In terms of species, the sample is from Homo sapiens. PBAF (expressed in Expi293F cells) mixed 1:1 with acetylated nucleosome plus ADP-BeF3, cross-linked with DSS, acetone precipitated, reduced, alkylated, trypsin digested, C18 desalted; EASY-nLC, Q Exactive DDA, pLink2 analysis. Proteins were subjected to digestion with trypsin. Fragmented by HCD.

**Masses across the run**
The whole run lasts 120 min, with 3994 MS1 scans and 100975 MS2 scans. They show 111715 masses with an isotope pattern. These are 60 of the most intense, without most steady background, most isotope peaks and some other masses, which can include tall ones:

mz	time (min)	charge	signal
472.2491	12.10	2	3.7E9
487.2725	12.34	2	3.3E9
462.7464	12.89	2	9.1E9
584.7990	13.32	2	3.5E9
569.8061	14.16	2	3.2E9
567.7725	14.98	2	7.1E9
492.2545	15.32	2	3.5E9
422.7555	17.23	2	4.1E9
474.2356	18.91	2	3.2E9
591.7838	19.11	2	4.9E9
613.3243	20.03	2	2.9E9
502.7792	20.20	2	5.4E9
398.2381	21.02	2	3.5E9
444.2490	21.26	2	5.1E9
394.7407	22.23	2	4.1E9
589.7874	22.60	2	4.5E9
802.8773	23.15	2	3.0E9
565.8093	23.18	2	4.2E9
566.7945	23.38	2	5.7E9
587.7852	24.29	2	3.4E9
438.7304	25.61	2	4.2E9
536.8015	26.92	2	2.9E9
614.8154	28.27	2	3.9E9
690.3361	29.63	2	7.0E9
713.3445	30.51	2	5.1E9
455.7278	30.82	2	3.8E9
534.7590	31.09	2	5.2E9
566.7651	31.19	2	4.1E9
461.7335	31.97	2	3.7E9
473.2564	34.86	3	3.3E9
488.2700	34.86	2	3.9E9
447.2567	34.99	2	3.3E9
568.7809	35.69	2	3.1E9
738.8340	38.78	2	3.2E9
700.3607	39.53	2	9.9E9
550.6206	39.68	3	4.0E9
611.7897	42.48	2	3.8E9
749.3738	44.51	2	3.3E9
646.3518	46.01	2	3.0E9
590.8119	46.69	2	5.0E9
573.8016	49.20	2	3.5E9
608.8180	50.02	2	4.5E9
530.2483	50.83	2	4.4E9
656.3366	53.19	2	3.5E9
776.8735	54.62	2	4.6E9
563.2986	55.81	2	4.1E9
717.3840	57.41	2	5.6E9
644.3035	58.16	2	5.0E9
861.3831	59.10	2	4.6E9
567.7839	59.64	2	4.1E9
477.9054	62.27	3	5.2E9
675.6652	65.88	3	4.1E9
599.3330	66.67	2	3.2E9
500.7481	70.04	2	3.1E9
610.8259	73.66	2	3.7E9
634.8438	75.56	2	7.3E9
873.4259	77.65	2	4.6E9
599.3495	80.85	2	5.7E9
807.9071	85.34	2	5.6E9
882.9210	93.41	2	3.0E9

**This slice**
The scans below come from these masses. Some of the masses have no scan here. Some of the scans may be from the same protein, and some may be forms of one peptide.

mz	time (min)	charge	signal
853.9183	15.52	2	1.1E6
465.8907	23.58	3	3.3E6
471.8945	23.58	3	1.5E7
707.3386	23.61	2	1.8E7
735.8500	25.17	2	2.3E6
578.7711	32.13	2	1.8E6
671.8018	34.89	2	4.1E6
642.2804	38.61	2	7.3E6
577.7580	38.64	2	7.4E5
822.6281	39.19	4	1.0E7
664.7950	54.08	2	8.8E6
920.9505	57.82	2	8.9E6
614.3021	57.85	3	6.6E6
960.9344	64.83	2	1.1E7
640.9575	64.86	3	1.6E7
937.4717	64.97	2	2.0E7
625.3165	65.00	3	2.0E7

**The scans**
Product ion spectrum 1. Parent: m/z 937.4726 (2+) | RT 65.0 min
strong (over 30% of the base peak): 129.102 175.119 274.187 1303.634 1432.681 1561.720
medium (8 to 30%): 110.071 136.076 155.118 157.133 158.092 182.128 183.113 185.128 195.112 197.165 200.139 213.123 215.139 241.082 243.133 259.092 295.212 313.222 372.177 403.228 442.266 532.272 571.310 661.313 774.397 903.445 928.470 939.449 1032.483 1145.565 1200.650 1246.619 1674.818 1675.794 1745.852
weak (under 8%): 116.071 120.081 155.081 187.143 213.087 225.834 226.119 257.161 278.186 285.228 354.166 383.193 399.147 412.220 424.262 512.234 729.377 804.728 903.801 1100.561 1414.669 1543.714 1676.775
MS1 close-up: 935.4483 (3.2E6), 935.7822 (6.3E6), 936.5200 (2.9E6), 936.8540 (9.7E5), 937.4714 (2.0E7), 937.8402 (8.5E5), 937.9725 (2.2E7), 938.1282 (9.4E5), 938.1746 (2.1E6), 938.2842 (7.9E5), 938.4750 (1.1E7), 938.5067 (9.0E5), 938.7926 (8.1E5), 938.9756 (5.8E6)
Potential peptides:
* KAIEEGTLEEIEEEVR - 0.99
From: SWI/SNF-related matrix-associated actin-dependent regulator of chromatin subfamily A member 4 (SMARCA4, P51532)
Labelled peaks: y1 175.119, y2 274.187, y3 403.228, y4 532.272, y5 661.313, y6 774.397, y7 903.445, y8 1032.483, y9 1145.565, y10 1246.619, y11 1303.634, y12 1432.681, y13 1561.720, y14 1674.818, y15 1745.852, b2 200.139, b3 313.222, b4 442.266, b5 571.310, b7 729.377, y1-NH3 158.092, y2-NH3 257.161, y12-H2O 1414.669, y13-H2O 1543.714, b2-H2O 182.128, b2-NH3 183.113, b3-H2O 295.212, a3 285.228, parent-H2O++ 928.470, AI-CO internal 157.133, AI internal 185.128, TL-CO internal 187.143, TL internal 215.139, EE-H2O internal 241.082, IE internal 243.133, EE internal 259.092, IEE-H2O internal 354.166, IEE internal 372.177

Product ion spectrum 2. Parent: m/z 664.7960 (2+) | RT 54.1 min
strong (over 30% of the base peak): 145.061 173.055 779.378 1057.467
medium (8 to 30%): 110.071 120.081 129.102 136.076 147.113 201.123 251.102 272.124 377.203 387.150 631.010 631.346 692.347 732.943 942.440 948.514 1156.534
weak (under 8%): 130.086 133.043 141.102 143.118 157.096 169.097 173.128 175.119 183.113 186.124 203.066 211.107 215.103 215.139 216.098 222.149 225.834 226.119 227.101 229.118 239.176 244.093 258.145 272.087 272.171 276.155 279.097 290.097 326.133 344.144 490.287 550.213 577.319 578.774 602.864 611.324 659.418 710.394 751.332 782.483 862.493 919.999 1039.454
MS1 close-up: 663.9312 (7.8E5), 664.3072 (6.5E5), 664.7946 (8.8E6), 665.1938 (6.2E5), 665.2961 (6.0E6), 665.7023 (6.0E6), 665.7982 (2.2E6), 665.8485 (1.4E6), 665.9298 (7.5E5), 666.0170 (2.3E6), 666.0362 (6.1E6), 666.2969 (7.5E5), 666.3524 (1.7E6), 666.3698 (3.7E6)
Potential peptides:
* (carb)-EVDYSDSLTEK - 0.90
From: SWI/SNF-related matrix-associated actin-dependent regulator of chromatin subfamily A member 4 (SMARCA4, P51532)
Labelled peaks: y1 147.113, y2 276.155, y3 377.203, y4 490.287, y5 577.319, y6 692.347, y7 779.378, y8 942.440, y9 1057.467, y10 1156.534, y10++ 578.774, b1 173.055, b2 272.124, b3 387.150, b4 550.213, y1-H2O 129.102, y1-NH3 130.086, y2-H2O 258.145, y9-H2O 1039.454, a1 145.061, SL-CO internal 173.128, SL-H2O internal 183.113, SL internal 201.123, SD internal 203.066, VD internal 215.103, LT internal 215.139, YS internal 251.102, SDS-H2O internal 272.087, DY internal 279.097, SDS internal 290.097, imm(Y) 136.076

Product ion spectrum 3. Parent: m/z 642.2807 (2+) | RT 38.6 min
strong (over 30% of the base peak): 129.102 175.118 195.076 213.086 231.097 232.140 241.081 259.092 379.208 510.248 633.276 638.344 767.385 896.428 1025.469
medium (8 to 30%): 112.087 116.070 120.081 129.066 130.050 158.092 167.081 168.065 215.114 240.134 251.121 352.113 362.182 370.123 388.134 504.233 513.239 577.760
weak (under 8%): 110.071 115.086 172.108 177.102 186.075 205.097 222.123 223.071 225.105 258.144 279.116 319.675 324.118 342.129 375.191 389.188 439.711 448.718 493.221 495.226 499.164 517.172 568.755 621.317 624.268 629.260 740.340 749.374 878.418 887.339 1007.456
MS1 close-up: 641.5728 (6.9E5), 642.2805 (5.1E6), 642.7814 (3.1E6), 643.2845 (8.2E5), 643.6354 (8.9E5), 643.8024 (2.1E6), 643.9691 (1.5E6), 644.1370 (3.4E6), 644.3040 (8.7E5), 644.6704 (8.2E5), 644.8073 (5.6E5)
Potential peptides:
* EEEEEKMFGR - 0.99
From: SWI/SNF-related matrix-associated actin-dependent regulator of chromatin subfamily A member 4 (SMARCA4, P51532)
Labelled peaks: y1 175.118, y2 232.140, y3 379.208, y4 510.248, y5 638.344, y5++ 319.675, y6 767.385, y7 896.428, y7++ 448.718, y8 1025.469, y8++ 513.239, y9++ 577.760, b2 259.092, b3 388.134, b4 517.172, y1-NH3 158.092, y2-NH3 215.114, y3-NH3 362.182, y4-NH3 493.221, y5-NH3 621.317, y6-H2O 749.374, y6-H2O++ 375.191, y7-H2O 878.418, y7-H2O++ 439.711, y8-H2O 1007.456, y8-H2O++ 504.233, y9-H2O++ 568.755, b2-H2O 241.081, b3-H2O 370.123, b4-H2O 499.164, b7-H2O 887.339, a2 231.097, parent-H2O++ 633.276, FG-CO internal 177.102, FG internal 205.097, EK-H2O internal 240.134, MF-CO internal 251.121, EK internal 258.144, MF internal 279.116, imm(R-NH3) 112.087, imm(F) 120.081

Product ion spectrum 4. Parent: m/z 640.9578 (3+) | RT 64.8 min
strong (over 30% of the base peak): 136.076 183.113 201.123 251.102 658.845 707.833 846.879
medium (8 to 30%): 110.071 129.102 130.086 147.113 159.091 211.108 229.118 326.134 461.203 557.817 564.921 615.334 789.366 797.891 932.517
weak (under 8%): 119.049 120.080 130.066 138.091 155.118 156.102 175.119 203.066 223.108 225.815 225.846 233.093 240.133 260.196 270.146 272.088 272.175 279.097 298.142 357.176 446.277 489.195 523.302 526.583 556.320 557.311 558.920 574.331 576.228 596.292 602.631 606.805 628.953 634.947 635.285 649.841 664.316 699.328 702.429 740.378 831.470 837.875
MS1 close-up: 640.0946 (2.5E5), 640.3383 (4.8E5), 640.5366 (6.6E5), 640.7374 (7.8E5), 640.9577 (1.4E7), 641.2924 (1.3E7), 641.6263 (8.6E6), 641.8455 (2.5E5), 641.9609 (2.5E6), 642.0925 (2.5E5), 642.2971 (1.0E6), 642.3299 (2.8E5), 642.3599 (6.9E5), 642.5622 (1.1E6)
Potential peptides:
* EVDYSDS(ph)LTEKQWLK - 0.99
From: SWI/SNF-related matrix-associated actin-dependent regulator of chromatin subfamily A member 4 (SMARCA4, P51532)
Labelled peaks: y1 147.113, y2 260.196, y3 446.277, y4 574.331, y5 702.429, y6 831.470, y7 932.517, y8++ 523.302, y9++ 606.805, y10++ 664.316, y11++ 707.833, y12++ 789.366, y12+++ 526.583, y13++ 846.879, y13+++ 564.921, b2 229.118, y1-H2O 129.102, y1-NH3 130.086, y4-H2O 556.320, y4-NH3 557.311, y9-H3PO4++ 557.817, y10-H3PO4++ 615.334, y11-H3PO4++ 658.845, y12-H3PO4++ 740.378, y13-H3PO4++ 797.891, y13-H2O++ 837.875, b2-H2O 211.108, b3-H2O 326.134, b4-H2O 489.195, b5-H2O 576.228, a2 201.123, parent-NH3+++ 635.285, SD internal 203.066, YS-CO internal 223.108, YS-H2O internal 233.093, YS internal 251.102, DY internal 279.097, imm(Y) 136.076, imm(W) 159.091

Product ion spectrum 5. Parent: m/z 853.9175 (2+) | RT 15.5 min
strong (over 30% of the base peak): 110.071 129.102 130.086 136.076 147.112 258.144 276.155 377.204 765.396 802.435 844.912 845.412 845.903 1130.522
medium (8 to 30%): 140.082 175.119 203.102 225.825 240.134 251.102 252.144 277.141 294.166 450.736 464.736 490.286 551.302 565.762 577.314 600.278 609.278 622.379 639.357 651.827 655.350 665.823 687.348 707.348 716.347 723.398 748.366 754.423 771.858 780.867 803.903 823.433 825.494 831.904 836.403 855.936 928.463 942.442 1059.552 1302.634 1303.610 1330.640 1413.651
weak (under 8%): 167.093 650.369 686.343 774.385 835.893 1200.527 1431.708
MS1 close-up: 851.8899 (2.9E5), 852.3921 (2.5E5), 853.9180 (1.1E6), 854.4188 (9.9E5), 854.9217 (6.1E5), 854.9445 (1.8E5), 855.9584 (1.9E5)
Against scan 2, the neutral mass is about 378.24 Da heavier. Shared peaks include scan 2's y1, y2, y3, y4, y5 and y8. Shifted by that mass: scan 2's b1 to 551.302 (b4 here), b2 to 650.369 (b5 here), b3 to 765.396 (b6 here), b4 to 928.463 (b7 here).
Potential peptides:
* HRKEVDYSDSLTEK - 0.99
From: SWI/SNF-related matrix-associated actin-dependent regulator of chromatin subfamily A member 4 (SMARCA4, P51532)
Labelled peaks: y1 147.112, y2 276.155, y3 377.204, y4 490.286, y5 577.314, y8 942.442, y12 1413.651, y12++ 707.348, b2 294.166, b4 551.302, b5 650.369, b6 765.396, b7 928.463, b7++ 464.736, b9 1130.522, b9++ 565.762, b10++ 609.278, b11 1330.640, b11++ 665.823, b12++ 716.347, b13++ 780.867, y1-H2O 129.102, y1-NH3 130.086, y2-H2O 258.144, b2-NH3 277.141, b6-NH3 748.366, b10-NH3 1200.527, b10-H2O++ 600.278, b13-H2O++ 771.858, a5 622.379, a11 1302.634, parent-H2O++ 844.912, parent-NH3++ 845.412, YS internal 251.102, imm(H) 110.071, imm(Y) 136.076

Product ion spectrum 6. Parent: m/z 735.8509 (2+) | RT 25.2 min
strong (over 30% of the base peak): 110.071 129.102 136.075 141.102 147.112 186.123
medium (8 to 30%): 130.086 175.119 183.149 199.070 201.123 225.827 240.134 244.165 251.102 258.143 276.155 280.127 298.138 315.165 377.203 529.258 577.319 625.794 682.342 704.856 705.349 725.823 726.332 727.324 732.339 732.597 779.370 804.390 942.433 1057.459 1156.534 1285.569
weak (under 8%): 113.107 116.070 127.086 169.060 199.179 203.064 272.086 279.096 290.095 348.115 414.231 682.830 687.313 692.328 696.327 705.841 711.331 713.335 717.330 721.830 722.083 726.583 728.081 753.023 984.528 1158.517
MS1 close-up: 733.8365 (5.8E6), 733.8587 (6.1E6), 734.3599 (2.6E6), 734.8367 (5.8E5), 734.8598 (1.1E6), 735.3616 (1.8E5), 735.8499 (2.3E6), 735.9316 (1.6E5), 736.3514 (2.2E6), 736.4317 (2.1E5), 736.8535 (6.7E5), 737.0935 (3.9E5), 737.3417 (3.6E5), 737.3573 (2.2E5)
Compared with scan 5, the neutral mass is about 236.13 Da lighter. Recurring here: scan 5's y1, y2, y3, y5 and y8. Shifted by that mass: that scan's b4 to 315.165 (b2 here), b5 to 414.231 (b3 here), b6 to 529.258 (b4 here), b7 to 692.328 (b5 here).
Potential peptides:
* (cam)-KEVDYSDSLTEK - 0.60
* K(cam)EVDYSDSLTEK - 0.30
The fragments leave the site open.
From: SWI/SNF-related matrix-associated actin-dependent regulator of chromatin subfamily A member 4 (SMARCA4, P51532)
Labelled peaks (best match): y1 147.112, y2 276.155, y3 377.203, y5 577.319, y8 942.433, y9 1057.459, y10 1156.534, y11 1285.569, b1 186.123, b2 315.165, b3 414.231, b4 529.258, b5 692.328, b6 779.370, y1-H2O 129.102, y1-NH3 130.086, y2-H2O 258.143, b2-NH3 298.138, parent-NH3++ 727.324, SDS-H2O internal 272.086, SDS internal 290.095, imm(Y) 136.075

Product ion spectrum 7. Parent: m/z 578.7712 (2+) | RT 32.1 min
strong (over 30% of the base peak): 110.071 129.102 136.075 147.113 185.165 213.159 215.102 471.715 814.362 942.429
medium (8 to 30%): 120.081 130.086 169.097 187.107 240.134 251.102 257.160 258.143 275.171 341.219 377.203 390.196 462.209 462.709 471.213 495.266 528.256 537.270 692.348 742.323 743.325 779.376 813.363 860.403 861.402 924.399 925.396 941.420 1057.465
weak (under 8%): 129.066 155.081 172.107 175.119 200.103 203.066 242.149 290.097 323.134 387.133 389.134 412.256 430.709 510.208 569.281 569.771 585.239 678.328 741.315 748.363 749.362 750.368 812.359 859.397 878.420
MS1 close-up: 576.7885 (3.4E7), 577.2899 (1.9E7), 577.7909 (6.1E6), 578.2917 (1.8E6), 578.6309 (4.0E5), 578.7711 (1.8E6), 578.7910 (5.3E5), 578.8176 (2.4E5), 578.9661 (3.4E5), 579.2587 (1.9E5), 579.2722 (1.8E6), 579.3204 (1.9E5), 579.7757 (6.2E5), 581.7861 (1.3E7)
Relative to scan 5, this peptide measures about 550.29 Da lighter. Recurring here: that scan's y1 and y3. Moved by the same mass: that scan's b6 to 215.102 (b2 here).
Potential peptides:
* VDYSDSLTEK - 0.99
From: SWI/SNF-related matrix-associated actin-dependent regulator of chromatin subfamily A member 4 (SMARCA4, P51532)
Labelled peaks: y1 147.113, y3 377.203, y6 692.348, y7 779.376, y7++ 390.196, y9 1057.465, b2 215.102, y1-H2O 129.102, y1-NH3 130.086, y2-H2O 258.143, a2 187.107, parent-H2O++ 569.771, SDS internal 290.097, imm(Y) 136.075

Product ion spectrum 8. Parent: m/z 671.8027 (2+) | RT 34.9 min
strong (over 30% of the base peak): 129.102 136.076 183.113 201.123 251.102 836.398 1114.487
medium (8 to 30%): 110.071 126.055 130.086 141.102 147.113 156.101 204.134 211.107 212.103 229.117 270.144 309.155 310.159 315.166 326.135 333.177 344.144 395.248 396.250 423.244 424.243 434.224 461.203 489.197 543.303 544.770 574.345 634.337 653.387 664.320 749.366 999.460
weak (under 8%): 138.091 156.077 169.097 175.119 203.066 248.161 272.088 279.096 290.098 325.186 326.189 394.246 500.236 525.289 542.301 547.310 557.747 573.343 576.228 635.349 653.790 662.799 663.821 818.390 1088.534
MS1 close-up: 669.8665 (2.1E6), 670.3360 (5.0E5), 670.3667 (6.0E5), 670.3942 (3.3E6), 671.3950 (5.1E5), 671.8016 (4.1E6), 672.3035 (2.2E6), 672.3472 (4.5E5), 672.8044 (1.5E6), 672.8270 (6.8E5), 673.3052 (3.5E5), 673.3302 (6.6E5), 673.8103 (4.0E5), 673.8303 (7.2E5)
Against scan 4, this peptide measures about 578.26 Da lighter. Recurring here: scan 4's b2 and y1. Moved by the same mass, divided by the ion's charge: scan 4's y12++ to 500.236 (y8++ here), y13++ to 557.747 (y9++ here).
Potential peptides:
* EVDYSDSLTE(cam)K - 0.75
From: SWI/SNF-related matrix-associated actin-dependent regulator of chromatin subfamily A member 4 (SMARCA4, P51532), if the peptide is right
Labelled peaks: y1 147.113, y2 333.177, y3 434.224, y4 547.310, y5 634.337, y6 749.366, y7 836.398, y8 999.460, y8++ 500.236, y9 1114.487, y9++ 557.747, b2 229.117, b3 344.144, y1-H2O 129.102, y1-NH3 130.086, y2-H2O 315.166, y7-H2O 818.390, b2-H2O 211.107, b3-H2O 326.135, b4-H2O 489.197, b5-H2O 576.228, a2 201.123, parent-H2O++ 662.799, SD internal 203.066, YS internal 251.102, SDS-H2O internal 272.088, DY internal 279.096, SDS internal 290.098, imm(Y) 136.076

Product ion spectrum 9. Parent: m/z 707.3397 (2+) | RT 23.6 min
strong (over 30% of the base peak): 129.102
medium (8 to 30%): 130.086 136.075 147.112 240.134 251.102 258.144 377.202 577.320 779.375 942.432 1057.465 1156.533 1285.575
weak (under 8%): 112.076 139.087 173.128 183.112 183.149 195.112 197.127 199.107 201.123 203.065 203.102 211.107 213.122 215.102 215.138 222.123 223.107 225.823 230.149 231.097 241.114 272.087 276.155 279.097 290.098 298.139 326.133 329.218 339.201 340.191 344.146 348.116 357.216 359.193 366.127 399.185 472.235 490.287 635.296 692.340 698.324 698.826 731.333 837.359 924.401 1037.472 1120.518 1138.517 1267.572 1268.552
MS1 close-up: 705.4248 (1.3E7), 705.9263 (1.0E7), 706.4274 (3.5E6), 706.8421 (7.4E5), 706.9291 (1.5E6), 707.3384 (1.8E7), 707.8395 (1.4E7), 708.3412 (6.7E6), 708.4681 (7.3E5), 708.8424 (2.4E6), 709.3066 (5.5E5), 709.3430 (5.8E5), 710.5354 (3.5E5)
Compared with scan 7, the neutral mass is about 257.14 Da heavier. Shared peaks include scan 7's y1, y3, y6, y7 and y9. Moved by the same mass: that scan's b2 to 472.235 (b4 here).
Potential peptides:
* KEVDYSDSLTEK - 0.99
From: SWI/SNF-related matrix-associated actin-dependent regulator of chromatin subfamily A member 4 (SMARCA4, P51532)
Labelled peaks: y1 147.112, y2 276.155, y3 377.202, y4 490.287, y5 577.320, y6 692.340, y7 779.375, y8 942.432, y9 1057.465, y10 1156.533, y11 1285.575, b2 258.144, b3 357.216, b4 472.235, b5 635.296, b7 837.359, b8 924.401, b9 1037.472, b10 1138.517, b11 1267.572, y1-H2O 129.102, y1-NH3 130.086, y3-H2O 359.193, y11-NH3 1268.552, b2-H2O 240.134, b2-NH3 241.114, b3-H2O 339.201, b3-NH3 340.191, b10-H2O 1120.518, a2 230.149, a3 329.218, parent-H2O++ 698.324, parent-NH3++ 698.826, SL-CO internal 173.128, SL-H2O internal 183.112, LT-H2O internal 197.127, SL internal 201.123, SD internal 203.065, TE-CO internal 203.102, VD internal 215.102, LT internal 215.138, YS-CO internal 223.107, TE internal 231.097, YS internal 251.102, SDS-H2O internal 272.087, DY internal 279.097, SDS internal 290.098, EVD-H2O internal 326.133, EVD internal 344.146, DYS-H2O internal 348.116, DYS internal 366.127, imm(Y) 136.075

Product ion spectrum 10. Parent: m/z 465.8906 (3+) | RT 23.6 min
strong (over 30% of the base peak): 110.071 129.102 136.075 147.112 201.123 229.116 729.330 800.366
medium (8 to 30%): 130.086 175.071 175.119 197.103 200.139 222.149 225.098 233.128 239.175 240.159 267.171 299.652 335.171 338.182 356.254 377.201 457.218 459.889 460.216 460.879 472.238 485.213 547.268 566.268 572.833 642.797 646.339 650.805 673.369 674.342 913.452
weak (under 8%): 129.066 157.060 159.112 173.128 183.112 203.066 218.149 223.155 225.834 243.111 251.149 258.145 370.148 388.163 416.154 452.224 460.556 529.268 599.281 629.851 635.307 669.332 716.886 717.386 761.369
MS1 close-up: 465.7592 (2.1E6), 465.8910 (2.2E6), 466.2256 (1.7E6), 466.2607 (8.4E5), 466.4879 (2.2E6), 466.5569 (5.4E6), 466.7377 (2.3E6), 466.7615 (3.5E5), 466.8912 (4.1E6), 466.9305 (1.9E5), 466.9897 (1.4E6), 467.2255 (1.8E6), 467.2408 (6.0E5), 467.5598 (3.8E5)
Potential peptides:
* KEVDYSD(-h2o)SLTEK - 0.30
* KEVDYSDS(-h2o)LTEK - 0.25
* KEVDYS(-h2o)DSLTEK - 0.10
The fragments leave the site open.
From: SWI/SNF-related matrix-associated actin-dependent regulator of chromatin subfamily A member 4 (SMARCA4, P51532), if the peptide is right
Labelled peaks (best match): y1 147.112, y3 377.201, y6 674.342, y7 761.369, b2 258.145, b4 472.238, b5 635.307, y1-H2O 129.102, y1-NH3 130.086, parent-H2O+++ 459.889, parent-NH3+++ 460.216, imm(Y) 136.075

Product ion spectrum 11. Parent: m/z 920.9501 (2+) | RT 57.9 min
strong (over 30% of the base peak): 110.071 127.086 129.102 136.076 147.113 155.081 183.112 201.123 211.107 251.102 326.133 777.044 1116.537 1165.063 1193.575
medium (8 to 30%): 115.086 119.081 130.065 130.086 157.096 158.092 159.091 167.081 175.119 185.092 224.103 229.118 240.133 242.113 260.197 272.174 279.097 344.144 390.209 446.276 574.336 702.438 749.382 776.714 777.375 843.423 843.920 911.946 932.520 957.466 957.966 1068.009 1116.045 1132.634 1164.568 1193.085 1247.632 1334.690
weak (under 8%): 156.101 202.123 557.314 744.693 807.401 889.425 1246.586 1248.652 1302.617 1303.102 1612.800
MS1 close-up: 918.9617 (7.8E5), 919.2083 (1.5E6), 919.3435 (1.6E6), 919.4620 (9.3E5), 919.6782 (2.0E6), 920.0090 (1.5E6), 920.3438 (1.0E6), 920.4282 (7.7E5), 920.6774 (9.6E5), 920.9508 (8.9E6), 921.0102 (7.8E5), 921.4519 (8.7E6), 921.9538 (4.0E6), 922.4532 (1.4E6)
Relative to scan 4, the neutral mass is about 79.97 Da lighter. The peaks in common include scan 4's b2, y1, y2, y3, y4 and y7. Moved by the same mass, divided by the ion's charge: scan 4's y12++ to 749.382.
Potential peptides:
* EVDYSDSLTEKQWLK - 0.99
From: SWI/SNF-related matrix-associated actin-dependent regulator of chromatin subfamily A member 4 (SMARCA4, P51532)
Labelled peaks: y1 147.113, y2 260.197, y3 446.276, y4 574.336, y7 932.520, y9 1132.634, y11 1334.690, y12++ 749.382, b2 229.118, b3 344.144, y1-H2O 129.102, y1-NH3 130.086, b2-H2O 211.107, b3-H2O 326.133, a2 201.123, parent-H2O++ 911.946, imm(Y) 136.076, imm(W) 159.091

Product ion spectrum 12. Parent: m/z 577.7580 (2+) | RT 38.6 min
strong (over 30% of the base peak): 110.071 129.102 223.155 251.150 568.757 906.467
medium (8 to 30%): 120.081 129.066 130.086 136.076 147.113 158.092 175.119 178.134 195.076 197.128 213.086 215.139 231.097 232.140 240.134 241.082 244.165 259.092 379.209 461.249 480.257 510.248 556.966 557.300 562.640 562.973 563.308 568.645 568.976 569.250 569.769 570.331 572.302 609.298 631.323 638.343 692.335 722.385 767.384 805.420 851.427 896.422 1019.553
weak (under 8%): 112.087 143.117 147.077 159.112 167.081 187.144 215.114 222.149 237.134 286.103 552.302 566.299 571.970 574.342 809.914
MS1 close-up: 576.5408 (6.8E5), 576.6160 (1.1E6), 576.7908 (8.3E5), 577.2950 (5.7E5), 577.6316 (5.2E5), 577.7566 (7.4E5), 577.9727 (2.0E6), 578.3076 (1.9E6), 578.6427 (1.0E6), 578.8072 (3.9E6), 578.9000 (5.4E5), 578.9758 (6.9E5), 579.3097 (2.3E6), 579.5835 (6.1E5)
Relative to scan 3, the neutral mass is about 129.05 Da lighter. Shared peaks include scan 3's b2, y1, y2, y3, y4, y5, y6 and y7.
Potential peptides:
* EEEEKMFGR - 0.99
From: SWI/SNF-related matrix-associated actin-dependent regulator of chromatin subfamily A member 4 (SMARCA4, P51532)
Labelled peaks: y1 175.119, y2 232.140, y3 379.209, y4 510.248, y5 638.343, y6 767.384, y7 896.422, b2 259.092, y1-NH3 158.092, y2-NH3 215.114, b2-H2O 241.082, a2 231.097, parent-H2O++ 568.757, parent-NH3++ 569.250, imm(R-NH3) 112.087, imm(F) 120.081

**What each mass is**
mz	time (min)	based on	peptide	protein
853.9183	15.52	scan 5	HRKEVDYSDSLTEK	SMARCA4
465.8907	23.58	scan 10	KEVDYSD(-h2o)SLTEK (only a guess)	SMARCA4, if the peptide is right
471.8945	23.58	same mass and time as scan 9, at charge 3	KEVDYSDSLTEK	SMARCA4
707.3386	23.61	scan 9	KEVDYSDSLTEK	SMARCA4
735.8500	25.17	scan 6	(cam)-KEVDYSDSLTEK (site uncertain)	SMARCA4
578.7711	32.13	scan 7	VDYSDSLTEK	SMARCA4
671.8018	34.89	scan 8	EVDYSDSLTE(cam)K (uncertain)	SMARCA4, if the peptide is right
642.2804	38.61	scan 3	EEEEEKMFGR	SMARCA4
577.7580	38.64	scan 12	EEEEKMFGR	SMARCA4
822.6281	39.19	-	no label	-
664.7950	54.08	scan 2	(carb)-EVDYSDSLTEK	SMARCA4
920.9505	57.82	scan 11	EVDYSDSLTEKQWLK	SMARCA4
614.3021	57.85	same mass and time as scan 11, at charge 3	EVDYSDSLTEKQWLK	SMARCA4
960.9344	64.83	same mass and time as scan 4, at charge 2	EVDYSDS(ph)LTEKQWLK	SMARCA4
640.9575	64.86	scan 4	EVDYSDS(ph)LTEKQWLK	SMARCA4
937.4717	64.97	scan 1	KAIEEGTLEEIEEEVR	SMARCA4
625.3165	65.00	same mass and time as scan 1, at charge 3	KAIEEGTLEEIEEEVR	SMARCA4

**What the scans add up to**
- Scans 1, 2, 3, 4, 5, 6, 7, 9, 11 and 12: 8 peptides of SWI/SNF-related matrix-associated actin-dependent regulator of chromatin subfamily A member 4 (SMARCA4, P51532). These scans cover residues 1360-1369 and 1373-1405 of its 1647 residues. Scans 8 and 10 may belong here too.